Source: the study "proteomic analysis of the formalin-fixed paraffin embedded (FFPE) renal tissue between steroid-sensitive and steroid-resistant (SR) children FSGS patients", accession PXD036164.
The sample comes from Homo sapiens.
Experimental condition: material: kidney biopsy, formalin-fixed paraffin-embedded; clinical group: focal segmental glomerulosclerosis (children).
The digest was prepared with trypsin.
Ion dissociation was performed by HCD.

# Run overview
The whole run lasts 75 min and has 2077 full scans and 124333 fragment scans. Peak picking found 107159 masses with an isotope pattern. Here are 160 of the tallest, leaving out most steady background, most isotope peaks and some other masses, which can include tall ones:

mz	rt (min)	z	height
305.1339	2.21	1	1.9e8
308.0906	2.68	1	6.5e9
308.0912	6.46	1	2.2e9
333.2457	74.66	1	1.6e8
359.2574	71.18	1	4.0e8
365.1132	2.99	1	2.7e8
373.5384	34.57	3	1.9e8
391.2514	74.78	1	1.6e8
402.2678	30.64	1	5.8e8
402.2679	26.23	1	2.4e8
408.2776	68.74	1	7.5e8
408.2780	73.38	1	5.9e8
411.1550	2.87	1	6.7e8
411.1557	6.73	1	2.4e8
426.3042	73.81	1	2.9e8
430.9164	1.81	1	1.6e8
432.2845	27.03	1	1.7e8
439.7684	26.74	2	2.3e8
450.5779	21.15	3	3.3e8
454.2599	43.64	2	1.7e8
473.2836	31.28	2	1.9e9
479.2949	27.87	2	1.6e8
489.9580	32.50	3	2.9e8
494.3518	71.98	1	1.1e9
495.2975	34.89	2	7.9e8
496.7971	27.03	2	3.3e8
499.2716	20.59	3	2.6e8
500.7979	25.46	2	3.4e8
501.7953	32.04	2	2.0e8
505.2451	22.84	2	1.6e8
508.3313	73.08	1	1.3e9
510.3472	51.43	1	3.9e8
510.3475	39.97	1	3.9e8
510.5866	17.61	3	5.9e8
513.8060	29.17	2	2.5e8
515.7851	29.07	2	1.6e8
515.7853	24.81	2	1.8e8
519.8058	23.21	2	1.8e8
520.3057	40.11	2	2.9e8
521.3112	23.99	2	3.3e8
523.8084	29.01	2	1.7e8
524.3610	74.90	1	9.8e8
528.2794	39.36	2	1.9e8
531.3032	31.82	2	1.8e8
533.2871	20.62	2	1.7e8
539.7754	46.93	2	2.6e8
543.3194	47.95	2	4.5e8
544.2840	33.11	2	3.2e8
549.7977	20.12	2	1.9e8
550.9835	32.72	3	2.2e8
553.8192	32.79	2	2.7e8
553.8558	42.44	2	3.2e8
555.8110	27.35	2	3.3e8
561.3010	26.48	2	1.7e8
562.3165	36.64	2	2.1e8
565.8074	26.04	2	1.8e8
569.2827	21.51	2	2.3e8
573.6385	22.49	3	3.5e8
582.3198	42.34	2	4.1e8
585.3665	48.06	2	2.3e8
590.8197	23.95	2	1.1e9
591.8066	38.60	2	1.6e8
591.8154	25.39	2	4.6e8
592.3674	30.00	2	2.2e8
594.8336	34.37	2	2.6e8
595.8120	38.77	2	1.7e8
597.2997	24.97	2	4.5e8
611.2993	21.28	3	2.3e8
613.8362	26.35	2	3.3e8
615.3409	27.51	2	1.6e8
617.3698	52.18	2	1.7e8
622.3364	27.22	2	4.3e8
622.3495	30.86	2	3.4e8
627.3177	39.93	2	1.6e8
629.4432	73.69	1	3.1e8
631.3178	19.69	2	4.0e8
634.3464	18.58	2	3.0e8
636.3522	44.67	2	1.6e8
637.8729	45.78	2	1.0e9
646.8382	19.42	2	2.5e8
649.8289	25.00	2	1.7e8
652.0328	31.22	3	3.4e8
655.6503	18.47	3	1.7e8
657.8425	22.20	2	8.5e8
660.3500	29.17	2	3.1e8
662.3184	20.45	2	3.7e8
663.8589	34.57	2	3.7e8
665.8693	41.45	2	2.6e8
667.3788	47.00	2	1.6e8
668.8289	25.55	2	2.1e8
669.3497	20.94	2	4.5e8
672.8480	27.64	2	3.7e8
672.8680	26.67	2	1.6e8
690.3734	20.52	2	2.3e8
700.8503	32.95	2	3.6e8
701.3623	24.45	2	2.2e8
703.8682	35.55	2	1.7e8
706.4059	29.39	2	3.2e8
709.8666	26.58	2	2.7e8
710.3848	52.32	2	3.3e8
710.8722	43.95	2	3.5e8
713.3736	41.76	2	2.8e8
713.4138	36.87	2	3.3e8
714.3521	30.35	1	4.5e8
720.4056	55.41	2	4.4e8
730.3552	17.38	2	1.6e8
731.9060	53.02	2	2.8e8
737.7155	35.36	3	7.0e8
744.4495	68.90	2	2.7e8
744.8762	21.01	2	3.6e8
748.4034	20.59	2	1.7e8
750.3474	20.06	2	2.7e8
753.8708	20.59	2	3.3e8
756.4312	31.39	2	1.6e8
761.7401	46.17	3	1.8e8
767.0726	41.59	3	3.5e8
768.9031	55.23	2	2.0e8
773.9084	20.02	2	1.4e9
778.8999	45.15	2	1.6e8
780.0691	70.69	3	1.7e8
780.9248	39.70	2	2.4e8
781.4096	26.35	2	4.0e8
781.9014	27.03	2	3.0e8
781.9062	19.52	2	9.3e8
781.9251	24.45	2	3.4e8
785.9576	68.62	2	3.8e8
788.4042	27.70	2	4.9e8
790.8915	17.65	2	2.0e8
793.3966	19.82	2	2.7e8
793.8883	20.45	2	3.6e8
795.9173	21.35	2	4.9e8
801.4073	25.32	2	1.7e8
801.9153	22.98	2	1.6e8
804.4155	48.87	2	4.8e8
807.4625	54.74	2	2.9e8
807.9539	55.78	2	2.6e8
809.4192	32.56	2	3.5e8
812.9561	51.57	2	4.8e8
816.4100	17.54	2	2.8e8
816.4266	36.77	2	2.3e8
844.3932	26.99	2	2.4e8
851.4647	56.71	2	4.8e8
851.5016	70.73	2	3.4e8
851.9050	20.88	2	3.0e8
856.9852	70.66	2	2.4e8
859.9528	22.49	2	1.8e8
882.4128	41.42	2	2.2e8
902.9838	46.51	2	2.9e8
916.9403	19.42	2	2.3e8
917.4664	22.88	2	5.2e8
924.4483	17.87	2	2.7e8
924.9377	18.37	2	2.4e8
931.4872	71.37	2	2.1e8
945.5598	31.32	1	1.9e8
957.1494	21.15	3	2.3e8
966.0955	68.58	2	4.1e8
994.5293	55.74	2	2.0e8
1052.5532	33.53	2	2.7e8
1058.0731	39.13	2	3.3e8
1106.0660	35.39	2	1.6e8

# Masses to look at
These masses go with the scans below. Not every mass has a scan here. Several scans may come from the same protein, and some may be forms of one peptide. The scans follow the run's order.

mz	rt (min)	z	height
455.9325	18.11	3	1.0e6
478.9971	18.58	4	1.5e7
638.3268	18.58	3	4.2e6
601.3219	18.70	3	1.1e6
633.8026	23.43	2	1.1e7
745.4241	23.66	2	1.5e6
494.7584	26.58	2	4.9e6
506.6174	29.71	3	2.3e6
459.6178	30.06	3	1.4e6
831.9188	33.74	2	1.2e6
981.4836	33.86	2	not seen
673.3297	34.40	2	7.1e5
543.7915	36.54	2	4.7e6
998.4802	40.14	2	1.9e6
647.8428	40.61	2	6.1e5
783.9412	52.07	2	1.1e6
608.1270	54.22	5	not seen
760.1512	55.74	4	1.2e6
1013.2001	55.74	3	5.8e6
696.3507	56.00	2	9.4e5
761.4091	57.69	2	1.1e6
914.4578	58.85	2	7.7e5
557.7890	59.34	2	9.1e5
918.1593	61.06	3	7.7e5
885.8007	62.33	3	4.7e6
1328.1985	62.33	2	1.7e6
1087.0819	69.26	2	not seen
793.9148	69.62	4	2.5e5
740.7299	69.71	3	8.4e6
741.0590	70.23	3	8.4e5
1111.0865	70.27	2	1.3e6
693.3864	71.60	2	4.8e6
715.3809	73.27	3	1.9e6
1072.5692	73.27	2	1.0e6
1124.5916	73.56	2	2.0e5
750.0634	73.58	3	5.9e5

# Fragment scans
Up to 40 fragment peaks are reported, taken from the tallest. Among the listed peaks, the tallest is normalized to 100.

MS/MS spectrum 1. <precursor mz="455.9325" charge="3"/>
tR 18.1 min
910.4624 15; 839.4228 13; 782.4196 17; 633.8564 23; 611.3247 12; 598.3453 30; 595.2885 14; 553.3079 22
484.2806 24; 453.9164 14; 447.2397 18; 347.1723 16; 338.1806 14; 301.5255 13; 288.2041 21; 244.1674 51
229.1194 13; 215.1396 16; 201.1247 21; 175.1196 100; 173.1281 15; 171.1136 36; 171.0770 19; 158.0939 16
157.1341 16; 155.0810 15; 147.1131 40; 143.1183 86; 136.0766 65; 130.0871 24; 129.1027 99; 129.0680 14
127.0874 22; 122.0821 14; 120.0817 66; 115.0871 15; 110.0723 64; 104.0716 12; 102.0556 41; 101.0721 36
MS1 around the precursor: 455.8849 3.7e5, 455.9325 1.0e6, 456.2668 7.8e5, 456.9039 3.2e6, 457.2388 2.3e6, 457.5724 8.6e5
Fragment annotation: none
Assignment: no peptide assigned

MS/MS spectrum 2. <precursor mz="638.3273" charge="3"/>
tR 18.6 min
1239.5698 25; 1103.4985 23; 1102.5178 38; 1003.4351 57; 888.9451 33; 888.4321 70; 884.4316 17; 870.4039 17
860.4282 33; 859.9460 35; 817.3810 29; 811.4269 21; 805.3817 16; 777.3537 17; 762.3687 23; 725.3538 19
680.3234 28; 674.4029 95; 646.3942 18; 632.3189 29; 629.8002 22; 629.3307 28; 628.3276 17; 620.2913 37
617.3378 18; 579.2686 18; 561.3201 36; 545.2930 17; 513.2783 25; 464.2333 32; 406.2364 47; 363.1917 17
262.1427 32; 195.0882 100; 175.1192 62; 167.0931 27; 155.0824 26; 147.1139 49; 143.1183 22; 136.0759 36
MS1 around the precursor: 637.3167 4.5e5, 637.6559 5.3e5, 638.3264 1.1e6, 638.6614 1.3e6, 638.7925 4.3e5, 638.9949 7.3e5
Fragment annotation: 147.1139 is y(1) +K, 262.1427 is y(2) +D, 363.1917 is y(3) +T, 464.2333 is y(4) +T, 579.2686 is y(5) +D, 680.3234 is y(6) +T, 817.3810 is y(7) +H, 1003.4351 is y(9) +DA, 1102.5178 is y(10) +V, 1239.5698 is y(11) +H, 620.2913 is y(11)++, 811.4269 is y(15)++, 859.9460 is y(16)++ +P, 888.4321 is y(17)++ +G, 195.0882 is b(2) +HG, 561.3201 is b(6), 674.4029 is b(7) +L, 406.2364 is b(8)++ +H, 513.2783 is b(10)++ +VD, 617.3378 is b(12)++ +AH, 725.3538 is b(14)++ +TD, 870.4039 is y(8)-H2O, 167.0931 is a(2), 632.3189 is precursor-H2O+++, 155.0824 is int(GP)
Assignment: HGPVGLLHVDAHTDTTDK
Probability: 99%

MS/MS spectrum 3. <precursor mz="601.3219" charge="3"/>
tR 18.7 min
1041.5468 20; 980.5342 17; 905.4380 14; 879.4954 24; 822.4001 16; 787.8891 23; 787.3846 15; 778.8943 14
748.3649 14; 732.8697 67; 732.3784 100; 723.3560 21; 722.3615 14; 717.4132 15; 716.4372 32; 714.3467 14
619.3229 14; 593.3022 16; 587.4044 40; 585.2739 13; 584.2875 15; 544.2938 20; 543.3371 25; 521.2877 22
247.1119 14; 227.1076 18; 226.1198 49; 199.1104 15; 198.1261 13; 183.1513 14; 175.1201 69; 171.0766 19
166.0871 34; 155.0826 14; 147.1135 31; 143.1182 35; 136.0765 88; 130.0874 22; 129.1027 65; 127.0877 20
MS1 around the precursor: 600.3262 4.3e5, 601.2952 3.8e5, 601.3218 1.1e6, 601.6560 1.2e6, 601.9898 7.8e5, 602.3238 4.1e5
Fragment annotation: 147.1135 is y(1) +K, 716.4372 is y(6), 879.4954 is y(7) +Y, 980.5342 is y(8) +T, 619.3229 is y(11)++ +EGA, 732.3784 is y(13)++ +PE, 822.4001 is b(8), 129.1027 is y(1)-H2O, 130.0874 is y(1)-NH3, 723.3560 is y(13)-H2O++, 787.3846 is y(14)-H2O++, 787.8891 is y(14)-NH3++, 905.4380 is b(9)-H2O, 183.1513 is a(2), 136.0765 is immonium Y
Assignment: LPQPEEGATYEGIQK(+14.02)K
Probability: 25%
Alternatives: LPQPEEGATYE(+14.02)GIQKK (prob. 5%)
The peaks do not settle the modification site.

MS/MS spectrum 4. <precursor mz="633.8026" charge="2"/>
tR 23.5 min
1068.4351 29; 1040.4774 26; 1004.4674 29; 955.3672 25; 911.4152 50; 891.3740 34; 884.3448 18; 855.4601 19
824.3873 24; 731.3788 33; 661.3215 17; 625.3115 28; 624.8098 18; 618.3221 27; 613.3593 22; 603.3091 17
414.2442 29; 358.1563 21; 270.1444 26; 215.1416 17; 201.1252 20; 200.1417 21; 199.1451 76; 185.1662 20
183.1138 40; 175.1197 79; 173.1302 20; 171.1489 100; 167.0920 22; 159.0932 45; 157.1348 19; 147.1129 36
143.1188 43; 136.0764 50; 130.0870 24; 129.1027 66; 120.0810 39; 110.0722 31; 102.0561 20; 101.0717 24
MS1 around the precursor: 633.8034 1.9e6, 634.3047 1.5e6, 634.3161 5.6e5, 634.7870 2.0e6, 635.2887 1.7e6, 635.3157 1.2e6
Fragment annotation: 147.1129 is y(1) +K, 884.3448 is y(6), 955.3672 is y(7) +A, 1068.4351 is y(8) +L, 199.1451 is b(2) +VV, 129.1027 is y(1)-H2O, 130.0870 is y(1)-NH3, 891.3740 is y(7)-CH4SO, 171.1489 is a(2), 102.0561 is immonium E, 159.0932 is immonium W
Assignment: VVLAEDC(+57.02)WM(+15.99)K
Probability: 90%

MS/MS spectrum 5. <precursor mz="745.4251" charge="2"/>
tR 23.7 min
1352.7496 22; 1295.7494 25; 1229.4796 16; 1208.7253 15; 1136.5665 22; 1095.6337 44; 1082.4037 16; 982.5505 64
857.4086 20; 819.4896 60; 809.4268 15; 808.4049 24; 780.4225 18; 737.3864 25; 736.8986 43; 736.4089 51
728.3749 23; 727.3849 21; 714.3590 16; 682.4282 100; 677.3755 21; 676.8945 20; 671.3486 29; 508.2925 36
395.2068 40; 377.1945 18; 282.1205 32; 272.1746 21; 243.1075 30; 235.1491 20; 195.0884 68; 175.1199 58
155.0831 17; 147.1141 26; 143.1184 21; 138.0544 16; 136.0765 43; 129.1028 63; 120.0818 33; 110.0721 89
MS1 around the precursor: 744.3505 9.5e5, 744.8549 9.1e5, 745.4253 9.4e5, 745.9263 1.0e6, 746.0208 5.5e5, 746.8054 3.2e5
Fragment annotation: 175.1199 is y(1) +R, 272.1746 is y(2) +P, 682.4282 is y(6), 819.4896 is y(7) +H, 982.5505 is y(8) +Y, 1095.6337 is y(9) +I, 1208.7253 is y(10) +I, 1295.7494 is y(11) +S, 1352.7496 is y(12) +G, 676.8945 is y(12)++, 195.0884 is b(2) +HG, 282.1205 is b(3) +S, 395.2068 is b(4) +I, 508.2925 is b(5) +I, 671.3486 is b(6) +Y, 808.4049 is b(7) +H, 377.1945 is b(4)-H2O, 780.4225 is a(7), 736.4089 is precursor-H2O++, 736.8986 is precursor-NH3++, 110.0721 is immonium H, 136.0765 is immonium Y
Assignment: HGSIIYHPSLLPR
Probability: 80%
Alternatives: HGSIIYHPSILPR (prob. 20%)
I/L variants: identical fragment masses.

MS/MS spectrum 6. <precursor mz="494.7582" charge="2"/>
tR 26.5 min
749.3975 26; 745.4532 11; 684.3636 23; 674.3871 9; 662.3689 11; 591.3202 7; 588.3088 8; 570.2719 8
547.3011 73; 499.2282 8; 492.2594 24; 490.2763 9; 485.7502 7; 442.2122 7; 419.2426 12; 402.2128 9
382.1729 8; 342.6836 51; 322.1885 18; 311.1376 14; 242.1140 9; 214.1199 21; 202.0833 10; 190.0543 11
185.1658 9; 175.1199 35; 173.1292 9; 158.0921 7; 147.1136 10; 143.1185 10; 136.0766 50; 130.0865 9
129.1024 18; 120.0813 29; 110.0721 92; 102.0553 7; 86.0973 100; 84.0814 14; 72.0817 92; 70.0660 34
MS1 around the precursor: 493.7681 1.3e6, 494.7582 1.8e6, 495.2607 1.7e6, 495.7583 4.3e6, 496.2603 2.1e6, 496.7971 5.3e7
Fragment annotation: 175.1199 is y(1) +R, 322.1885 is y(2) +F, 419.2426 is y(3) +P, 490.2763 is y(4) +A, 547.3011 is y(5) +G, 684.3636 is y(6) +H, 342.6836 is y(6)++, 442.2122 is b(3) +(+27.99)-LYH, 499.2282 is b(4) +G, 570.2719 is b(5) +A, 158.0921 is y(1)-NH3, 402.2128 is y(3)-NH3, 485.7502 is precursor-H2O++, 70.0660 is immonium P, 86.0973 is immonium L/I, 110.0721 is immonium H, 120.0813 is immonium F, 136.0766 is immonium Y
Assignment: (+27.99)-LYHGAPFR
Probability: 85%

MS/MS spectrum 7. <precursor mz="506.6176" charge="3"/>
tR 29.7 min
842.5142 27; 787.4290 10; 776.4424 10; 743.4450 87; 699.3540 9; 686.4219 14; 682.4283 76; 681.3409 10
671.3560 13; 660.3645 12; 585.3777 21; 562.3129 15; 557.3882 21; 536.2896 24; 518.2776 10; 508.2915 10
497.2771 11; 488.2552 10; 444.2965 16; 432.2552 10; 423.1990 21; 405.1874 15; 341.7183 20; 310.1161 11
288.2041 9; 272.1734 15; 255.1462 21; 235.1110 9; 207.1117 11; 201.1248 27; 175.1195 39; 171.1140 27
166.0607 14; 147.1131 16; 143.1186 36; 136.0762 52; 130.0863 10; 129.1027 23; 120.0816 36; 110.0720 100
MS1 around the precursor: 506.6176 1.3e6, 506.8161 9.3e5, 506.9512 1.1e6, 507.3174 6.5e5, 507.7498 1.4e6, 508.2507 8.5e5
Fragment annotation: 175.1195 is y(1) +R, 272.1734 is y(2) +P, 585.3777 is y(5) +SLL, 682.4283 is y(6) +P, 341.7183 is y(6)++, 166.0607 is b(1) +(+27.99)-H, 310.1161 is b(3) +GS, 423.1990 is b(4) +I, 536.2896 is b(5) +I, 699.3540 is b(6) +Y, 255.1462 is y(2)-NH3, 405.1874 is b(4)-H2O, 518.2776 is b(5)-H2O, 681.3409 is b(6)-H2O, 508.2915 is a(5), 671.3560 is a(6), 201.1248 is int(SI), 110.0720 is immonium H, 136.0762 is immonium Y
Assignment: (+27.99)-HGSIIYHPSLLPR
Probability: 75%
Alternatives: (+27.99)-HGSIIYHPSILPR (prob. 10%)
I/L variants: identical fragment masses.

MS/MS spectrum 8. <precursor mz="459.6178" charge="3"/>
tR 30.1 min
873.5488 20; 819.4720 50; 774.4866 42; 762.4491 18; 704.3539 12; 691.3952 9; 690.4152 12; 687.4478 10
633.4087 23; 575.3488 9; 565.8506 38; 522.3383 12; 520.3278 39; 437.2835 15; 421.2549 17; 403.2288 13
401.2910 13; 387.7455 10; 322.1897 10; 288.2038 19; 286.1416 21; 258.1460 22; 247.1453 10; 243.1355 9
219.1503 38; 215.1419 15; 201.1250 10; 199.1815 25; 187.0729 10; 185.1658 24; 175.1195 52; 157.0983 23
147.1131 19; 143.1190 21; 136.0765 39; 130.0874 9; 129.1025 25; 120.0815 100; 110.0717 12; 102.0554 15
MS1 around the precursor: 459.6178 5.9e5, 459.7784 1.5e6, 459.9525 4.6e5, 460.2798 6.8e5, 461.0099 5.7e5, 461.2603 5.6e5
Fragment annotation: 175.1195 is y(1) +R, 687.4478 is y(6), 774.4866 is y(7) +S, 387.7455 is y(7)++, 873.5488 is y(8) +V, 437.2835 is y(8)++, 522.3383 is y(10)++ +GL, 565.8506 is y(11)++ +S, 247.1453 is b(2) +VF, 219.1503 is a(2), 258.1460 is int(SGL), 120.0815 is immonium F
Assignment: VFSGLVSTGLK(+14.02)VR
Probability: 60%

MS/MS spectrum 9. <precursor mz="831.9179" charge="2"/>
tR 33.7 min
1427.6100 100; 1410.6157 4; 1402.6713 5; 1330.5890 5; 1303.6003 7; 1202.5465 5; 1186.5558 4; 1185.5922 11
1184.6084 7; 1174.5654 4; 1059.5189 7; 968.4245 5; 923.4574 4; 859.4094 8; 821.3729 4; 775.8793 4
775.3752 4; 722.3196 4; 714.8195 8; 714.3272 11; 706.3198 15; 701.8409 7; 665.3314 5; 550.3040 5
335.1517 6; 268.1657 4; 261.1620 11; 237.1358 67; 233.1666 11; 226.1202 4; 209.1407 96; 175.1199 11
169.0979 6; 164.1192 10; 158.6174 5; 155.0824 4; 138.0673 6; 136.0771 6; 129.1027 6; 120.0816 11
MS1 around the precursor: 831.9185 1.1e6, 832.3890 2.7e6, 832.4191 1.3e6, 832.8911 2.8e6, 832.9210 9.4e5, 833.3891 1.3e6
Fragment annotation: 175.1199 is y(1) +R, 550.3040 is y(4) +EFV, 665.3314 is y(5) +D, 859.4094 is y(6) +H(+57.02), 1059.5189 is y(8) +SI, 1174.5654 is y(9) +D, 1303.6003 is y(10) +E, 1402.6713 is y(11) +V, 701.8409 is y(11)++, 775.3752 is y(12)++ +F, 261.1620 is b(2) +LF, 233.1666 is a(2), 120.0816 is immonium F, 775.8793 is y(12)++ 13C
Assignment: LFVEDSIH(+57.02)DEFVR
Probability: 75%

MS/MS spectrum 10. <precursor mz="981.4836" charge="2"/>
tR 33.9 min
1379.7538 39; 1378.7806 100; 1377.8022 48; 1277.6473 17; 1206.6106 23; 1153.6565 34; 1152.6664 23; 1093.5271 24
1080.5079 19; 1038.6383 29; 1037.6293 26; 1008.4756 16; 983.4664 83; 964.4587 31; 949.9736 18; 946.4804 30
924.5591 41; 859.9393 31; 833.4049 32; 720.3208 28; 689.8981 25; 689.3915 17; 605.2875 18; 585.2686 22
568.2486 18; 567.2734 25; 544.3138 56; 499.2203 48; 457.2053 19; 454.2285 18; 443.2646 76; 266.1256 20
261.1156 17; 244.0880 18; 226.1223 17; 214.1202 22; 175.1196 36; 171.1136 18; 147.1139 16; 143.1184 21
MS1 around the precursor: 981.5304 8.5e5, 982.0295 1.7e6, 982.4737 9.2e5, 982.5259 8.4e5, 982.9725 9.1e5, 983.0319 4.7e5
Fragment annotation: 147.1139 is y(1) +K, 605.2875 is b(5)-H2O
Assignment: M(+15.99)PHQLFIGGEFVDAEGAK
Probability: 60%
Looks chimeric with: VNAGDQPGADLGPLITPQAK (2+, m/z 981.53): 214.1202 is b(2), 443.2646 is y(4), 457.2053 is b(5), 1037.6293 is y(10), 1152.6664 is y(11)

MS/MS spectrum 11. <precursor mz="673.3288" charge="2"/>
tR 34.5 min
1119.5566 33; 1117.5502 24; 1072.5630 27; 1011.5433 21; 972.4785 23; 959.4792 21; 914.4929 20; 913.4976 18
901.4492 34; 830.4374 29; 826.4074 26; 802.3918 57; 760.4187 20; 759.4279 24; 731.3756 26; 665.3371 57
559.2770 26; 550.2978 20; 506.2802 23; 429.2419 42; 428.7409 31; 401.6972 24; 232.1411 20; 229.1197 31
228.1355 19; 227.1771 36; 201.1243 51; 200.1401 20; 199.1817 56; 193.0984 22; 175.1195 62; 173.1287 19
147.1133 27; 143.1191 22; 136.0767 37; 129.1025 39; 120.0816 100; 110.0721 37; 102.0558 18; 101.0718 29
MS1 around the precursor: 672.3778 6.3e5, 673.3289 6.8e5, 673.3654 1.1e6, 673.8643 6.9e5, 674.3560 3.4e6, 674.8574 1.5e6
Fragment annotation: 175.1195 is y(1) +R, 550.2978 is y(4) +EFV, 665.3371 is y(5) +D, 802.3918 is y(6) +H, 401.6972 is y(6)++, 1117.5502 is y(9) +DSI, 559.2770 is y(9)++, 229.1197 is b(2) +VE, 201.1243 is a(2), 102.0558 is immonium E, 110.0721 is immonium H, 120.0816 is immonium F
Assignment: VEDSIHDEFVR
Probability: 99%

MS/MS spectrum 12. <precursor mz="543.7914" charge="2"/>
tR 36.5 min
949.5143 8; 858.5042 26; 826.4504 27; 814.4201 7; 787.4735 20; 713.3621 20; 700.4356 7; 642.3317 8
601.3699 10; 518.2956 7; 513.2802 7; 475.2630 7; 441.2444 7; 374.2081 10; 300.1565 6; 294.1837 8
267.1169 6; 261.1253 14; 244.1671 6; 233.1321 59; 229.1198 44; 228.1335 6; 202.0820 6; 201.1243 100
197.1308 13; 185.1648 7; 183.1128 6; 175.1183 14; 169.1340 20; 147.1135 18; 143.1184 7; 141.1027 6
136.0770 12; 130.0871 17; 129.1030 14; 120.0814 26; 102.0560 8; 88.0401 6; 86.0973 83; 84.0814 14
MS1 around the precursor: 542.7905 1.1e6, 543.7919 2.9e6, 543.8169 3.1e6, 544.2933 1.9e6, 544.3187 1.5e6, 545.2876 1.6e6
Fragment annotation: 147.1135 is y(1) +K, 294.1837 is y(2) +F, 441.2444 is y(3) +F, 642.3317 is y(5) +SN, 713.3621 is y(6) +A, 826.4504 is y(7) +L, 261.1253 is b(2) +M(+15.99)I, 374.2081 is b(3) +L, 129.1030 is y(1)-H2O, 130.0871 is y(1)-NH3, 197.1308 is b(2)-CH4SO, 233.1321 is a(2), 202.0820 is int(SN), 84.0814 is immonium K-NH3, 86.0973 is immonium L/I, 120.0814 is immonium F
Assignment: M(+15.99)ILASNFFK
Probability: 99%
Looks chimeric with: DLASVNNLLK (2+, m/z 543.82): 229.1198 is b(2), 300.1565 is b(3), 601.3699 is y(5), 700.4356 is y(6), 787.4735 is y(7), 858.5042 is y(8)

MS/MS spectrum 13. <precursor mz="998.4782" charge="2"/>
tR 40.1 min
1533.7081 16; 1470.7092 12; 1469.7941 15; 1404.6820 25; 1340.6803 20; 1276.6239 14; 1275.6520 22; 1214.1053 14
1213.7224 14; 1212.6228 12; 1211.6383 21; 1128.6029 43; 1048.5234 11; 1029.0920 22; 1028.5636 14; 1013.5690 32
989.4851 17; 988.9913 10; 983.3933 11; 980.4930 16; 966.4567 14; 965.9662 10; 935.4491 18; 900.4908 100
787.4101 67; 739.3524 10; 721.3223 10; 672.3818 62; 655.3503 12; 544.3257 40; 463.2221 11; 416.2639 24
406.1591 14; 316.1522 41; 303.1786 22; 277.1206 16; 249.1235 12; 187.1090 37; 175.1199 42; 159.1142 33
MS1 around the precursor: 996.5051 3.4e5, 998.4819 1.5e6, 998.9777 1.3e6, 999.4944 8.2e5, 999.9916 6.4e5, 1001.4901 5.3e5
Fragment annotation: 175.1199 is y(1) +R, 303.1786 is y(2) +Q, 416.2639 is y(3) +L, 544.3257 is y(5) +GA, 672.3818 is y(6) +Q, 787.4101 is y(7) +D, 900.4908 is y(8) +L, 1013.5690 is y(9) +I, 1128.6029 is y(10) +D, 1275.6520 is y(11) +M(+15.99), 1404.6820 is y(12) +E, 187.1090 is b(2) +SV, 316.1522 is b(3) +E, 463.2221 is b(4) +F, 655.3503 is y(6)-NH3, 1211.6383 is y(11)-CH4SO, 1340.6803 is y(12)-CH4SO, 159.1142 is a(2), 249.1235 is int(EF-CO), 277.1206 is int(EF)
Assignment: SVEFEEM(+15.99)DILDQGALQR
Probability: 99%

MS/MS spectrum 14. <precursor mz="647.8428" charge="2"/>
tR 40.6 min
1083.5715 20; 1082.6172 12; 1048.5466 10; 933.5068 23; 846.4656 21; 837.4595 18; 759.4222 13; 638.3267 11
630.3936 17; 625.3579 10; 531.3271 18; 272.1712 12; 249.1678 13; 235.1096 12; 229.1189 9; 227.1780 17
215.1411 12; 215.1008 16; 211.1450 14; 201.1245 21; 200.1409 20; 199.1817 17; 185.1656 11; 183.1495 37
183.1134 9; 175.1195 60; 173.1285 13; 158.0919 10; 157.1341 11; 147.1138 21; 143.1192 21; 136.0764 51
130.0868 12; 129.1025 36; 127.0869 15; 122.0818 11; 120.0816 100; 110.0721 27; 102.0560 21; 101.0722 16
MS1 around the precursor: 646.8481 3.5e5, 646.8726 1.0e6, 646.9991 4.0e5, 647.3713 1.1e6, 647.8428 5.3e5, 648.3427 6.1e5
Fragment annotation: 175.1195 is y(1) +R, 531.3271 is y(5), 630.3936 is y(6) +V, 759.4222 is y(7) +E, 846.4656 is y(8) +S, 933.5068 is y(9) +S, 215.1008 is b(2) +VD, 158.0919 is y(1)-NH3, 102.0560 is immonium E, 120.0816 is immonium F
Assignment: VDFSSEVTAALR
Probability: 99%

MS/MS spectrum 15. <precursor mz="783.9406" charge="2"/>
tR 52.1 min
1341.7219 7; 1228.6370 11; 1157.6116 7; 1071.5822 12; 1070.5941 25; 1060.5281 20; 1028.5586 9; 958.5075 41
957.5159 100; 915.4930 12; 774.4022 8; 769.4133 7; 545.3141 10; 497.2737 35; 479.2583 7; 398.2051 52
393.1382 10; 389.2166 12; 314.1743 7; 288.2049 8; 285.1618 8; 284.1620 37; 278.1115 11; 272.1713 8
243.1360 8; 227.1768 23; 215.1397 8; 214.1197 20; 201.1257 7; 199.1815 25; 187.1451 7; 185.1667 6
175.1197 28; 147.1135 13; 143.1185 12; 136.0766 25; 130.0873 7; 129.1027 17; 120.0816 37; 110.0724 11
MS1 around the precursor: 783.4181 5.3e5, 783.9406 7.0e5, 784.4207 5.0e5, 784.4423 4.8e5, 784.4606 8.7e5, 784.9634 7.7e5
Fragment annotation: 175.1197 is y(1) +R, 957.5159 is y(10), 479.2583 is y(10)++, 1070.5941 is y(11) +L, 284.1620 is b(3) +(+27.99)-GVV, 398.2051 is b(4) +N, 497.2737 is b(5) +V
Assignment: (+27.99)-GVVNVLPGSGSLVGQR
Probability: 40%

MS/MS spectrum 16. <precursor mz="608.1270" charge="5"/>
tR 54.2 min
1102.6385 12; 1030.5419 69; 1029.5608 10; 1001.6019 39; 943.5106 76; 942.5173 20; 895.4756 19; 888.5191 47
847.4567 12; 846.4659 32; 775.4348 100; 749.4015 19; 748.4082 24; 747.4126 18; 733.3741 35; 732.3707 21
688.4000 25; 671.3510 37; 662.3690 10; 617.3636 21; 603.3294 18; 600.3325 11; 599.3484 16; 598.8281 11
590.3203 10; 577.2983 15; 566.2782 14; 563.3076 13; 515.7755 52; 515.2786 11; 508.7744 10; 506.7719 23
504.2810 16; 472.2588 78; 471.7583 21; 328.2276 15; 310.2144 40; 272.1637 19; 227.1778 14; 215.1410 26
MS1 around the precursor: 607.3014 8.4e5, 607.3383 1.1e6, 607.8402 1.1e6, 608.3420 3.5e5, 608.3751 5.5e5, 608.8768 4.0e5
Fragment annotation: 508.7744 is y(10)++, 566.2782 is y(11)++ +D, 671.3510 is y(13)++ +PL, 749.4015 is y(15)++ +GV, 310.2144 is b(3) +LPV
Assignment: LPVQTSPEGLDAAFIGVPLDTGTSNRPGAR
Probability: 60%
Looks chimeric with: ITLLSALVETR (2+, m/z 608.37): 215.1410 is b(2), 328.2276 is b(3), 504.2810 is y(4), 617.3636 is y(5), 688.4000 is y(6), 775.4348 is y(7), 888.5191 is y(8), 1001.6019 is y(9)

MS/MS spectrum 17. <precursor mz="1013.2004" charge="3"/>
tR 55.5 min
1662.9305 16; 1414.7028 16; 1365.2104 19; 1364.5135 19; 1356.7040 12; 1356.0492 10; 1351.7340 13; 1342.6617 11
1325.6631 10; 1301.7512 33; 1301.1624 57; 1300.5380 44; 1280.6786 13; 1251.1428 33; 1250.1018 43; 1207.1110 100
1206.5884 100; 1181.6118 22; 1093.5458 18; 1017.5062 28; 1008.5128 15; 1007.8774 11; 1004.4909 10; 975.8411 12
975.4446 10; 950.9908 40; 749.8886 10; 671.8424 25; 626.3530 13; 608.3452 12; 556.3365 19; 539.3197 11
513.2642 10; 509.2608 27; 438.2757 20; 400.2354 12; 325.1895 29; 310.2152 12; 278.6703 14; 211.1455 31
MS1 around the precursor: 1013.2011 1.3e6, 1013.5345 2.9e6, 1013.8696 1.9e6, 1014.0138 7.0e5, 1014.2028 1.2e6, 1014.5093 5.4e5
Fragment annotation: 400.2354 is y(4), 556.3365 is y(5) +R, 278.6703 is y(5)++, 1017.5062 is y(10), 509.2608 is y(10)++, 1342.6617 is y(13) +PLD, 671.8424 is y(13)++, 749.8886 is y(15)++ +GV, 950.9908 is y(19)++, 1008.5128 is y(20)++ +D, 1093.5458 is y(22)++ +GL, 1206.5884 is y(24)++ +PE, 211.1455 is b(2) +LP, 310.2152 is b(3) +V, 438.2757 is b(4) +Q, 539.3197 is b(5) +T, 626.3530 is b(6) +S, 1325.6631 is y(13)-NH3, 608.3452 is b(6)-H2O, 325.1895 is int(PVQ)
Assignment: LPVQTSPEGLDAAFIGVPLDTGTSN(+0.98)RPGAR
Probability: 90%

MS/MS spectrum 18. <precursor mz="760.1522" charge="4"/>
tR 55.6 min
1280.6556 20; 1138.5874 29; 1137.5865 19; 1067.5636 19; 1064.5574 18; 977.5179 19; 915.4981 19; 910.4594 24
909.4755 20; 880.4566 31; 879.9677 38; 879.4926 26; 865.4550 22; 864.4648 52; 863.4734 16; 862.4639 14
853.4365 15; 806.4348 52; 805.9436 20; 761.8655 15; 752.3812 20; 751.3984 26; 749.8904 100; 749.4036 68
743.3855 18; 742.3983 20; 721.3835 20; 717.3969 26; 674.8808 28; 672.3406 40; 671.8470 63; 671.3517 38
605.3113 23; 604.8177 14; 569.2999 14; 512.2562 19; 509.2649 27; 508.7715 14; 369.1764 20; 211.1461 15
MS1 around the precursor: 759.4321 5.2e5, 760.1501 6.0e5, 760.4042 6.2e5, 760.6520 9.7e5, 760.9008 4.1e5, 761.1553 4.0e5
The same neutral mass as scan 17, at another charge and at about the same time. Recurring here: that scan's b(2), y(10)++, y(13)++ and y(15)++.
Fragment annotation: 509.2649 is y(10)++, 671.8470 is y(13)++ +PLD, 721.3835 is y(14)++ +V, 749.8904 is y(15)++ +G, 806.4348 is y(16)++ +I, 879.9677 is y(17)++ +F, 915.4981 is y(18)++ +A, 211.1461 is b(2) +LP, 909.4755 is b(9), 1137.5865 is b(11) +LD
Assignment: LPVQTSPEGLDAAFIGVPLDTGTSN(+0.98)RPGAR
Probability: 75%

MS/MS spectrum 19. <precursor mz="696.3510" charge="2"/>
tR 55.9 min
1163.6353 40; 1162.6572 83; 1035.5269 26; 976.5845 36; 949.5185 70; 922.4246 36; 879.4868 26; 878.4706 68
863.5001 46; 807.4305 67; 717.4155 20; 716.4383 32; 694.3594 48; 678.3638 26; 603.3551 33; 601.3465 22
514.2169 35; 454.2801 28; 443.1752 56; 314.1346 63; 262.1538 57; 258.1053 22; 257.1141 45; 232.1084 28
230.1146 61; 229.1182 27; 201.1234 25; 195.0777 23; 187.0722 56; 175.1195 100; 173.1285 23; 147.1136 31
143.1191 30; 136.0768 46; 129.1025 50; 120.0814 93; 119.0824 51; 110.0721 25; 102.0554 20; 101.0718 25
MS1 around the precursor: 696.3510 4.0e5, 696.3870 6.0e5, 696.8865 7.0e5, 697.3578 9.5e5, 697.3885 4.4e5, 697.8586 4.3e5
Fragment annotation: 175.1195 is y(1) +R, 694.3594 is y(5), 807.4305 is y(6) +L, 878.4706 is y(7) +A, 949.5185 is y(8) +A, 257.1141 is b(2) +(+27.99)-DL, 314.1346 is b(3) +G, 443.1752 is b(4) +E, 514.2169 is b(5) +A, 229.1182 is a(2), 102.0554 is immonium E, 136.0768 is immonium Y
Assignment: (+27.99)-DLGEAALNEYLR
Probability: 85%

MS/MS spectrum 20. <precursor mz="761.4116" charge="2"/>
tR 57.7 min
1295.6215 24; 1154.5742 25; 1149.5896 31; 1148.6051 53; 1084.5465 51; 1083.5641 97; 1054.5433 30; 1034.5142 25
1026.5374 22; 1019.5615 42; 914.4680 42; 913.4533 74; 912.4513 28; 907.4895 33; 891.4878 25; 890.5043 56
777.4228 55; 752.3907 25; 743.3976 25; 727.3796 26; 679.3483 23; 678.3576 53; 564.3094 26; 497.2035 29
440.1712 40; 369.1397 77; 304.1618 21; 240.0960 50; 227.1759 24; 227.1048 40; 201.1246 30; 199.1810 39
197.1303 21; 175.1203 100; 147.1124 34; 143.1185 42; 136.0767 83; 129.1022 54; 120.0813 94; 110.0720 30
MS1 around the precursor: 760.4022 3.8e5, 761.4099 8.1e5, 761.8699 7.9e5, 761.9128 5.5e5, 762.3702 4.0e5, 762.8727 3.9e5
Fragment annotation: 175.1203 is y(1) +R, 304.1618 is y(2) +E, 564.3094 is y(4) +FI, 678.3576 is y(5) +N, 777.4228 is y(6) +V, 890.5043 is y(7) +L, 1019.5615 is y(8) +E, 1148.6051 is y(9) +E, 1295.6215 is y(10) +M(+15.99), 227.1759 is b(2) +LL, 727.3796 is b(6)-H2O, 199.1810 is a(2), 752.3907 is precursor-H2O++, 120.0813 is immonium F
Assignment: LLM(+15.99)EELVNFIER
Probability: 99%

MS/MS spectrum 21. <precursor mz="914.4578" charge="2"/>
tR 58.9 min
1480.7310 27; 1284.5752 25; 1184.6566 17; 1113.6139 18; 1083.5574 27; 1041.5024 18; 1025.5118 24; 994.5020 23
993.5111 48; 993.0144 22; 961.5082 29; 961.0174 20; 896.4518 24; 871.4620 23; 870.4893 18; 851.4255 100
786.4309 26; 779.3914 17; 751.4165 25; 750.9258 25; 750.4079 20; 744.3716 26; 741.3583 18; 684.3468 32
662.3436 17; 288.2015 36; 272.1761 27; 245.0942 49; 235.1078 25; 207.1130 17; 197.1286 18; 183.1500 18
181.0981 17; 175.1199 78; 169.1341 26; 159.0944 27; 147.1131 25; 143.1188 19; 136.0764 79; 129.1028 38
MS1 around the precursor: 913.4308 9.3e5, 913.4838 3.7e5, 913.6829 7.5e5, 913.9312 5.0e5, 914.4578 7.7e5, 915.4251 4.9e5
Fragment annotation: 175.1199 is y(1) +R, 288.2015 is y(2) +L, 779.3914 is y(7), 1041.5024 is y(9) +S(+27.99)F, 1284.5752 is y(11) +NE, 1480.7310 is y(13) +PV, 235.1078 is b(2) +AY, 207.1130 is a(2), 136.0764 is immonium Y
Assignment: AYLPVNES(+27.99)FGFTADLR
Probability: 35%

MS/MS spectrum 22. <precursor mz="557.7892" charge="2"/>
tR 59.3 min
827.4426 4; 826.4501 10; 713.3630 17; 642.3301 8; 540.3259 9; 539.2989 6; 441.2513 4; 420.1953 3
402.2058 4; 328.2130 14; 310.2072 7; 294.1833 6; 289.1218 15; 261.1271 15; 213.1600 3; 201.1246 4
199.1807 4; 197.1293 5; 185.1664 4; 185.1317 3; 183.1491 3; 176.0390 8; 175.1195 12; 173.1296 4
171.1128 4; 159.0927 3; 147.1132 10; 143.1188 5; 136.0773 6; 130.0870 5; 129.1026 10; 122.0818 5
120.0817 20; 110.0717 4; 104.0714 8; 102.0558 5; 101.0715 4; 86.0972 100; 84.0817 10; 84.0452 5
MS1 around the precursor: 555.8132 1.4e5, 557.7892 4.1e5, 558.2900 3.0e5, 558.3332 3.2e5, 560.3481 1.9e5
Against scan 12, this peptide measures about 28.00 Da heavier. Shared peaks include that scan's y(1), y(2), y(3), y(5), y(6) and y(7). Moved by the same mass: scan 12's b(2) to 289.1218, b(3) to 402.2058.
Fragment annotation: 147.1132 is y(1) +K, 294.1833 is y(2) +F, 441.2513 is y(3) +F, 642.3301 is y(5) +SN, 713.3630 is y(6) +A, 826.4501 is y(7) +L, 176.0390 is b(1) +(+27.99)-M(+15.99), 289.1218 is b(2) +I, 402.2058 is b(3) +L, 129.1026 is y(1)-H2O, 130.0870 is y(1)-NH3, 261.1271 is a(2), 84.0817 is immonium K-NH3, 86.0972 is immonium L/I, 120.0817 is immonium F
Assignment: (+27.99)-M(+15.99)ILASNFFK
Probability: 90%

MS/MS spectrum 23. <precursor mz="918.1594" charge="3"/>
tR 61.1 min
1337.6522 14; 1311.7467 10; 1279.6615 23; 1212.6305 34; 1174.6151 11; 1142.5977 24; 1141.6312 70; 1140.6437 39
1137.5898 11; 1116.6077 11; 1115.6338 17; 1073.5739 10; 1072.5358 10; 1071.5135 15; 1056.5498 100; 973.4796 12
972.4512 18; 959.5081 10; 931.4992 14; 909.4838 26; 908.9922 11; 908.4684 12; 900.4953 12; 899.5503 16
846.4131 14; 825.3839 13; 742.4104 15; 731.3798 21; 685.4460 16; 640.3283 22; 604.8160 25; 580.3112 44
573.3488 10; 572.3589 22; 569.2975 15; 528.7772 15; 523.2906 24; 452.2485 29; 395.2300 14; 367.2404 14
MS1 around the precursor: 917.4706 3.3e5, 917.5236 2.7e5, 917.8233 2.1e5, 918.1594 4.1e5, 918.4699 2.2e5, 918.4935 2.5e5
Fragment annotation: 909.4838 is b(9), 1137.5898 is b(11) +LD, 1279.6615 is b(13) +AA
Assignment: LPVQTSPEGLDAAFIGVPLDTGTSNRP
Probability: 60%

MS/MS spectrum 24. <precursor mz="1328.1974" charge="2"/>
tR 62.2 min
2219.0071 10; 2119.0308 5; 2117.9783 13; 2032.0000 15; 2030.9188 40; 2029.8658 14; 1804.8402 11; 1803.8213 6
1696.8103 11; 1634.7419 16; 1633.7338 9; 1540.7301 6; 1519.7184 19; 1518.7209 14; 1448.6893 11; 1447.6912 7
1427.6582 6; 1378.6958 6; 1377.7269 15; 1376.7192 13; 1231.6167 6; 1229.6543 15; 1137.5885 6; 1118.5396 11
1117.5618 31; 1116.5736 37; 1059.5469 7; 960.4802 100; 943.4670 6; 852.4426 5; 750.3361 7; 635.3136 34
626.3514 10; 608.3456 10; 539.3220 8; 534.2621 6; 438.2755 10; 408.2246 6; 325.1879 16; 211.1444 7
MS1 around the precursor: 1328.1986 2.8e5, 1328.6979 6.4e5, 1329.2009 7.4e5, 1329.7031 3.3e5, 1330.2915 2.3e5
Relative to scan 17, this peptide measures about 382.20 Da lighter. Shared peaks include that scan's b(2), b(4), b(5) and b(6). Shifted by that mass: scan 17's y(10) to 635.3136 (y(6) here), y(13) to 960.4802 (y(9) here).
Fragment annotation: 534.2621 is y(5), 635.3136 is y(6) +T, 750.3361 is y(7) +D, 960.4802 is y(9) +PL, 1059.5469 is y(10) +V, 1116.5736 is y(11) +G, 1229.6543 is y(12) +I, 1376.7192 is y(13) +F, 211.1444 is b(2) +LP, 438.2755 is b(4) +VQ, 539.3220 is b(5) +T, 626.3514 is b(6) +S, 852.4426 is b(8) +PE, 1137.5885 is b(11) +GLD, 608.3456 is b(6)-H2O, 325.1879 is int(PVQ), 1377.7269 is y(13) 13C
Assignment: LPVQTSPEGLDAAFIGVPLDTGTSNR
Probability: 99%

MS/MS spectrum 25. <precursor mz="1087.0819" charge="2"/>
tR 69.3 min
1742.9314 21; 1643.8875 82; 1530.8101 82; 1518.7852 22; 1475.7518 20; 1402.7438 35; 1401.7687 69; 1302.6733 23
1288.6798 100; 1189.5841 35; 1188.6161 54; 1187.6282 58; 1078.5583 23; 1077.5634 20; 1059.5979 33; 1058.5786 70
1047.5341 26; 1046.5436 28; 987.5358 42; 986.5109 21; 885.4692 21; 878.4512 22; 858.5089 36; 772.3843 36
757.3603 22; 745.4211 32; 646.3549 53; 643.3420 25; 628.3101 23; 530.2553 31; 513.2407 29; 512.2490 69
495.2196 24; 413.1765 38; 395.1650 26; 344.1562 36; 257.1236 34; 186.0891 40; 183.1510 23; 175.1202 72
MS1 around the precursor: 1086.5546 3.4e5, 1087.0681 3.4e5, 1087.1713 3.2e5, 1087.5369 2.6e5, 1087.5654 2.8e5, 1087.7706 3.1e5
Fragment annotation: 175.1202 is y(1) +R, 646.3549 is y(6), 745.4211 is y(7) +V, 858.5089 is y(8) +L, 987.5358 is y(9) +E, 1058.5786 is y(10) +A, 1187.6282 is y(11) +E, 1288.6798 is y(12) +T, 1401.7687 is y(13) +L, 1530.8101 is y(14) +E, 1643.8875 is y(15) +L, 1742.9314 is y(16) +V, 186.0891 is b(2) +(+57.02)-GA, 257.1236 is b(3) +A, 344.1562 is b(4) +S, 530.2553 is b(6) +SV, 643.3420 is b(7) +L, 772.3843 is b(8) +E, 885.4692 is b(9) +L, 986.5109 is b(10) +T, 413.1765 is b(5)-H2O, 512.2490 is b(6)-H2O, 1078.5583 is precursor-NH3++
Assignment: (+57.02)-GAASSVLELTEAELVTAEAVR
Probability: 70%

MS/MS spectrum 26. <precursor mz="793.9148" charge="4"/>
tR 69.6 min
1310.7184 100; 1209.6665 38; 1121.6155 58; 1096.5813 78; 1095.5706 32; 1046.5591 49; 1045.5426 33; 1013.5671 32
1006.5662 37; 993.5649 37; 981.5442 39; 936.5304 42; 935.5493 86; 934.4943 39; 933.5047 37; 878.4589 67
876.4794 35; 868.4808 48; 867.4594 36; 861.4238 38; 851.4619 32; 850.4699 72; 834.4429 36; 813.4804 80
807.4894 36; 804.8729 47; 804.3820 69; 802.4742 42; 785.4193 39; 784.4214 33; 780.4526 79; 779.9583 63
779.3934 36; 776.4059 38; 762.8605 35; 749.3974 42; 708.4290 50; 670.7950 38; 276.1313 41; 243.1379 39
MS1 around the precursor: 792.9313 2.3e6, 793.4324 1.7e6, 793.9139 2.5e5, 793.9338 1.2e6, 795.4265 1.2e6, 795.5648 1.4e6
Fragment annotation: 708.4290 is y(6), 807.4894 is y(7) +V, 935.5493 is y(9) +GA, 1121.6155 is y(11) +DA, 981.5442 is y(19)++, 670.7950 is b(11)++, 762.8605 is b(13)++ +LA, 851.4619 is y(17)-H2O++, 804.3820 is b(14)-H2O++, 804.8729 is b(14)-NH3++
Assignment: LADLM(+15.99)EQHQEELATIEALDAGAVYTLALK
Probability: 90%

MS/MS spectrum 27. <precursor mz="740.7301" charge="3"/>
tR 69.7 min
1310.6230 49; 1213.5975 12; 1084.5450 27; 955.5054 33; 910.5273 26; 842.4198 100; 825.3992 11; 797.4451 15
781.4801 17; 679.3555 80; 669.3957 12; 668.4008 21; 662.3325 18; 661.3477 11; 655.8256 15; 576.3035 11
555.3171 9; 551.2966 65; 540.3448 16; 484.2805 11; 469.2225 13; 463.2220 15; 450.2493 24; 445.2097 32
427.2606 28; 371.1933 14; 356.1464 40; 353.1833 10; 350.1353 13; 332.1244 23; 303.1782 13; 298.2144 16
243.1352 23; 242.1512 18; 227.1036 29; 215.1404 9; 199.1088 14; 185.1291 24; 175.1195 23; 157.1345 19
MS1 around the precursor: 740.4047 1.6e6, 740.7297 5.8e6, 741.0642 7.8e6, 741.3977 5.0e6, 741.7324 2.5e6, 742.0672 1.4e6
Fragment annotation: 175.1195 is y(1) +R, 303.1782 is y(2) +Q, 450.2493 is y(3) +F, 551.2966 is y(4) +T, 679.3555 is y(5) +Q, 842.4198 is y(6) +Y, 955.5054 is y(7) +L, 1084.5450 is y(8) +E, 1213.5975 is y(9) +E, 655.8256 is y(10)++ +P, 185.1291 is b(2) +AL, 298.2144 is b(3) +L, 427.2606 is b(4) +E, 540.3448 is b(5) +L, 668.4008 is b(6) +Q, 781.4801 is b(7) +L, 910.5273 is b(8) +E, 661.3477 is y(5)-H2O, 662.3325 is y(5)-NH3, 825.3992 is y(6)-NH3, 157.1345 is a(2), 199.1088 is int(EP-CO), 215.1404 is int(LE-CO), 227.1036 is int(EP), 242.1512 is int(LQ), 243.1352 is int(LE), 353.1833 is int(ELQ-H2O), 356.1464 is int(EPE), 371.1933 is int(ELQ), 484.2805 is int(LELQ)
Assignment: ALLELQLEPEELYQTFQR
Probability: 99%

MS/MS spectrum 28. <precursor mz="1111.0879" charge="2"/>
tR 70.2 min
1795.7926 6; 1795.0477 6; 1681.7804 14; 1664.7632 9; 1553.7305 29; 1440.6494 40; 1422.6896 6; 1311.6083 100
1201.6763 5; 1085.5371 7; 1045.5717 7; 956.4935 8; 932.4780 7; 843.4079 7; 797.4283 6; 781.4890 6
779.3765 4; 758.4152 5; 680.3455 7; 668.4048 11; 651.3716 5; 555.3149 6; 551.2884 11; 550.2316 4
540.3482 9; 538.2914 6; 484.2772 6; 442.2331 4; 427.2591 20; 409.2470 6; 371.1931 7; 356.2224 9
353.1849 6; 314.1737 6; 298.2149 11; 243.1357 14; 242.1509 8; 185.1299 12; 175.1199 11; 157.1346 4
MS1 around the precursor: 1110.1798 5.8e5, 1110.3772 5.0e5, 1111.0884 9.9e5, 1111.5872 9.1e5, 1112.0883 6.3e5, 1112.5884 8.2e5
Relative to scan 27, the neutral mass is about 0.99 Da heavier. Shared peaks include that scan's b(2), b(3), b(4), b(5), b(6), b(7) and y(1). Shifted by that mass: that scan's y(5) to 680.3455, y(6) to 843.4079, y(7) to 956.4935, y(8) to 1085.5371.
Fragment annotation: 175.1199 is y(1) +R, 680.3455 is y(5), 843.4079 is y(6) +Y, 956.4935 is y(7) +L, 1085.5371 is y(8) +E, 185.1299 is b(2) +AL, 298.2149 is b(3) +L, 427.2591 is b(4) +E, 540.3482 is b(5) +L, 668.4048 is b(6) +Q, 781.4890 is b(7) +L, 409.2470 is b(4)-H2O, 651.3716 is b(6)-NH3, 157.1346 is a(2), 242.1509 is int(LQ), 243.1357 is int(LE), 353.1849 is int(ELQ-H2O), 356.2224 is int(LLE), 371.1931 is int(ELQ), 484.2772 is int(LELQ)
Assignment: ALLELQLEPEELYQ(+0.98)TFQR
Probability: 85%
Alternatives: ALLELQLEPEELYQTFQ(+0.98)R (prob. 10%)
The peaks do not settle the modification site.

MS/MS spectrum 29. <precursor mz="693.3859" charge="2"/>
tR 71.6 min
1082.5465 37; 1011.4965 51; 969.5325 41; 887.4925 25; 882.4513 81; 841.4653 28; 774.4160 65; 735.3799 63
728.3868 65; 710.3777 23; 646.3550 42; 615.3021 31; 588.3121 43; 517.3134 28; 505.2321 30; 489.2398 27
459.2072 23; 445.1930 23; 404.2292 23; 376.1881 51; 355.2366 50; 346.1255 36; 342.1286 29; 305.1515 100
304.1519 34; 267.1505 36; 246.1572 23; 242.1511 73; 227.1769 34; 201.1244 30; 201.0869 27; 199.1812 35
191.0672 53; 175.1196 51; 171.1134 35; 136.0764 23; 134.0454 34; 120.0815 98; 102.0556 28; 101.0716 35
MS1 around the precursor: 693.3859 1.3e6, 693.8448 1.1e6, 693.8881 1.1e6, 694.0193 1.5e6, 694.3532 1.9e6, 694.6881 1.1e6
Fragment annotation: 134.0454 is y(1) +D, 191.0672 is y(2) +G, 304.1519 is y(3) +L, 201.0869 is b(2) +AE, 728.3868 is b(7), 841.4653 is b(8) +L, 969.5325 is b(9) +Q, 710.3777 is b(7)-H2O, 101.0716 is immonium Q, 102.0556 is immonium E
Assignment: AELDSLVLQLLGD
Probability: 98%

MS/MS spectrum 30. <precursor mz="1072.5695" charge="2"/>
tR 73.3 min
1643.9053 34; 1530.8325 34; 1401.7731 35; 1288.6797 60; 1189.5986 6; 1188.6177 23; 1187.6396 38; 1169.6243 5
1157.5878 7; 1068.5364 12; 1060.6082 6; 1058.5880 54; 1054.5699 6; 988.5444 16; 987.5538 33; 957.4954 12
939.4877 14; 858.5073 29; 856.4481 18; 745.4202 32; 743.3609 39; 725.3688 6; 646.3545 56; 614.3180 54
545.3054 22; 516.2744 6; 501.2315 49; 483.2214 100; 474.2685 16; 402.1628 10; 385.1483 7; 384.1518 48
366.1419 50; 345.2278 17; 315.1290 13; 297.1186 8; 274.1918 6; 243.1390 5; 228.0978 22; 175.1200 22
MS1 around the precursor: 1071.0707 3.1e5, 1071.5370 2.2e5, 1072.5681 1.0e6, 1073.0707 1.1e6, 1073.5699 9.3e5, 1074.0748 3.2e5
Fragment annotation: 175.1200 is y(1) +R, 274.1918 is y(2) +V, 345.2278 is y(3) +A, 474.2685 is y(4) +E, 545.3054 is y(5) +A, 646.3545 is y(6) +T, 745.4202 is y(7) +V, 858.5073 is y(8) +L, 987.5538 is y(9) +E, 1058.5880 is y(10) +A, 1187.6396 is y(11) +E, 1288.6797 is y(12) +T, 1401.7731 is y(13) +L, 1530.8325 is y(14) +E, 1643.9053 is y(15) +L, 228.0978 is b(3) +(+27.99)-GAA, 315.1290 is b(4) +S, 402.1628 is b(5) +S, 501.2315 is b(6) +V, 614.3180 is b(7) +L, 743.3609 is b(8) +E, 856.4481 is b(9) +L, 957.4954 is b(10) +T, 1157.5878 is b(12) +EA, 1169.6243 is y(11)-H2O, 297.1186 is b(4)-H2O, 384.1518 is b(5)-H2O, 483.2214 is b(6)-H2O, 939.4877 is b(10)-H2O, 1068.5364 is b(11)-H2O
Assignment: (+27.99)-GAASSVLELTEAELVTAEAVR
Probability: 90%

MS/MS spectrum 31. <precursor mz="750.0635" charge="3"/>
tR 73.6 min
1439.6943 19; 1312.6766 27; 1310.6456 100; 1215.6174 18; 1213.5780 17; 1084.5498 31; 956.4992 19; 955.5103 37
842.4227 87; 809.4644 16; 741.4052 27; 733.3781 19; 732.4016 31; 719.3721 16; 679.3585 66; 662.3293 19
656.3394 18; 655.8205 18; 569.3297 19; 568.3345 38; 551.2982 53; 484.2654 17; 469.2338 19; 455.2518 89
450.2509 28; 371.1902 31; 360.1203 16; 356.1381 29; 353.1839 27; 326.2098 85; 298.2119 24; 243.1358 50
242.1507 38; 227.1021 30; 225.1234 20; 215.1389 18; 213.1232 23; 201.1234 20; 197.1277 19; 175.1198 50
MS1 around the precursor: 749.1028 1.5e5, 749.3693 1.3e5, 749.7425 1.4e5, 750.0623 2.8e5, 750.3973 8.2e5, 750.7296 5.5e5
Against scan 27, this peptide measures about 28.00 Da heavier. Recurring here: that scan's y(3), y(4), y(5), y(6), y(7), y(8), y(9) and y(10)++. Shifted by that mass: scan 27's b(2) to 213.1232, b(3) to 326.2098, b(4) to 455.2518, b(5) to 568.3345.
Fragment annotation: 175.1198 is y(1) +R, 450.2509 is y(3) +FQ, 551.2982 is y(4) +T, 679.3585 is y(5) +Q, 842.4227 is y(6) +Y, 955.5103 is y(7) +L, 1084.5498 is y(8) +E, 1213.5780 is y(9) +E, 1310.6456 is y(10) +P, 655.8205 is y(10)++, 1439.6943 is y(11) +E, 213.1232 is b(2) +(+27.99)-AL, 326.2098 is b(3) +L, 455.2518 is b(4) +E, 568.3345 is b(5) +L, 662.3293 is y(5)-NH3, 298.2119 is a(3), 215.1389 is int(LE-CO), 225.1234 is int(LE-H2O), 227.1021 is int(EP), 242.1507 is int(LQ), 243.1358 is int(LE), 469.2338 is int(LEPE)
Assignment: (+27.99)-ALLELQLEPEELYQTFQR
Probability: 90%

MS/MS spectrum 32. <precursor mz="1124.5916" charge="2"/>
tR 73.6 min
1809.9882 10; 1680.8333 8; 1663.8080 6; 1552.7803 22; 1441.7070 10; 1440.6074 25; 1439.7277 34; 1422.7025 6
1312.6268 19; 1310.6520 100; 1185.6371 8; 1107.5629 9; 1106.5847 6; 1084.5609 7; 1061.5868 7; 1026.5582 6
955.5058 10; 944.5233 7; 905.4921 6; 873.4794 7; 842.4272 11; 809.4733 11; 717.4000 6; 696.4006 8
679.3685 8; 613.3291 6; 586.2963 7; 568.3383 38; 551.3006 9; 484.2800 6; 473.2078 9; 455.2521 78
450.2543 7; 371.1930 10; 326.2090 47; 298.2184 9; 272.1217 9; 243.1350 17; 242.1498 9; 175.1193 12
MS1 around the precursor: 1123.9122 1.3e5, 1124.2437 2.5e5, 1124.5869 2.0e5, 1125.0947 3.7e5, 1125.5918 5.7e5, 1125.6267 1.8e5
Same neutral mass as scan 31, at another charge and at about the same time. The peaks in common include that scan's b(5), y(1), y(3), y(4), y(6), y(7), y(8) and y(10).
Fragment annotation: 175.1193 is y(1) +R, 450.2543 is y(3) +FQ, 551.3006 is y(4) +T, 842.4272 is y(6) +YQ, 955.5058 is y(7) +L, 1084.5609 is y(8) +E, 1310.6520 is y(10) +PE, 1552.7803 is y(12) +LE, 1680.8333 is y(13) +Q, 326.2090 is b(3) +(+27.99)-ALL, 455.2521 is b(4) +E, 568.3383 is b(5) +L, 696.4006 is b(6) +Q, 809.4733 is b(7) +L, 1663.8080 is y(13)-NH3, 679.3685 is b(6)-NH3, 298.2184 is a(3), 242.1498 is int(LQ), 243.1350 is int(LE), 371.1930 is int(ELQ), 484.2800 is int(LELQ)
Assignment: (+27.99)-ALLELQLEPEELYQTFQR
Probability: 90%

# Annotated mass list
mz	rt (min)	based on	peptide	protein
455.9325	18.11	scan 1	no label	-
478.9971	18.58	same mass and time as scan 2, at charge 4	HGPVGLLHVDAHTDTTDK	AGMAT
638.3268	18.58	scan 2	HGPVGLLHVDAHTDTTDK	AGMAT
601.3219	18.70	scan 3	LPQPEEGATYEGIQK(+14.02)K (only a guess)	ALDH1L1 (or a close relative), if the peptide is right
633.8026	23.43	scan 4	VVLAEDC(+57.02)WM(+15.99)K	AGMAT
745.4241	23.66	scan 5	HGSIIYHPSLLPR (I or L uncertain)	ALDH1L1 (or a close relative)
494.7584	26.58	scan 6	(+27.99)-LYHGAPFR	AGMAT
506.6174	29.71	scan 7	(+27.99)-HGSIIYHPSLLPR (I or L uncertain)	ALDH1L1 (or a close relative)
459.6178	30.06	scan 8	VFSGLVSTGLK(+14.02)VR (uncertain)	EEF2, if the peptide is right
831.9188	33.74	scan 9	LFVEDSIH(+57.02)DEFVR (uncertain)	ALDH1L1, if the peptide is right
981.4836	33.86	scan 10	M(+15.99)PHQLFIGGEFVDAEGAK (uncertain)	ALDH1L1, if the peptide is right
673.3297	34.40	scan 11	VEDSIHDEFVR	ALDH1L1
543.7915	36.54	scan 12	M(+15.99)ILASNFFK	ALDH1L1
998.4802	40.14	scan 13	SVEFEEM(+15.99)DILDQGALQR	GALE
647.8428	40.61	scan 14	VDFSSEVTAALR	EEF2
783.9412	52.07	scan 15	(+27.99)-GVVNVLPGSGSLVGQR (only a guess)	ALDH1L1, if the peptide is right
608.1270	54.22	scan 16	LPVQTSPEGLDAAFIGVPLDTGTSNRPGAR (uncertain)	AGMAT, if the peptide is right
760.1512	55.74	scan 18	LPVQTSPEGLDAAFIGVPLDTGTSN(+0.98)RPGAR (uncertain)	AGMAT, if the peptide is right
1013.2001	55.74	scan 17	LPVQTSPEGLDAAFIGVPLDTGTSN(+0.98)RPGAR	AGMAT
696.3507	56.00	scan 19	(+27.99)-DLGEAALNEYLR	ALDH1L1
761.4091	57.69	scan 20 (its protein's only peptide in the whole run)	LLM(+15.99)EELVNFIER	INTS9 (rests on one peptide)
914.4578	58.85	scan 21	AYLPVNES(+27.99)FGFTADLR (only a guess)	EEF2, if the peptide is right
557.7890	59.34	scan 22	(+27.99)-M(+15.99)ILASNFFK	ALDH1L1
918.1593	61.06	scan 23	LPVQTSPEGLDAAFIGVPLDTGTSNRP (uncertain)	AGMAT, if the peptide is right
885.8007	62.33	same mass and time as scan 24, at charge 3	LPVQTSPEGLDAAFIGVPLDTGTSNR	AGMAT
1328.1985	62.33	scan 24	LPVQTSPEGLDAAFIGVPLDTGTSNR	AGMAT
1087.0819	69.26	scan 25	(+57.02)-GAASSVLELTEAELVTAEAVR (uncertain)	ALDH1L1, if the peptide is right
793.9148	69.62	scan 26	LADLM(+15.99)EQHQEELATIEALDAGAVYTLALK	ALDH1L1
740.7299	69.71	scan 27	ALLELQLEPEELYQTFQR	EEF2
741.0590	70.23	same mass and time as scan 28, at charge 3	ALLELQLEPEELYQ(+0.98)TFQR (site uncertain)	EEF2
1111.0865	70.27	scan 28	ALLELQLEPEELYQ(+0.98)TFQR (site uncertain)	EEF2
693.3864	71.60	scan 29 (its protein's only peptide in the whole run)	AELDSLVLQLLGD	VMA22 (rests on one peptide)
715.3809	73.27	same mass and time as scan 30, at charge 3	(+27.99)-GAASSVLELTEAELVTAEAVR	ALDH1L1
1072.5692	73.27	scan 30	(+27.99)-GAASSVLELTEAELVTAEAVR	ALDH1L1
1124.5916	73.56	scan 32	(+27.99)-ALLELQLEPEELYQTFQR	EEF2
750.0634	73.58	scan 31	(+27.99)-ALLELQLEPEELYQTFQR	EEF2

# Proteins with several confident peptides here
- Scans 2, 4, 6, 17 and 24: 5 peptides of Guanidino acid hydrolase, mitochondrial (AGMAT, Q9BSE5). These scans cover residues 62-91, 176-193, 199-206 and 244-253 of its 352 residues. Scans 16, 18 and 23 may belong here too.
- Scans 5, 7, 11, 12, 19, 22, 26 and 30: 6 peptides of Cytosolic 10-formyltetrahydrofolate dehydrogenase (ALDH1L1, O75891). These scans cover residues 100-112, 299-328, 492-520, 715-725 and 883-894 of its 902 residues. 1 of the peptides could also come from a close relative. Scans 3, 9, 10, 15 and 25 may belong here too.
- Scans 14, 27, 28, 31 and 32: 2 peptides of Elongation factor 2 (EEF2, P13639). These scans cover residues 109-120 and 163-180 of its 858 residues. Scans 8 and 21 may belong here too.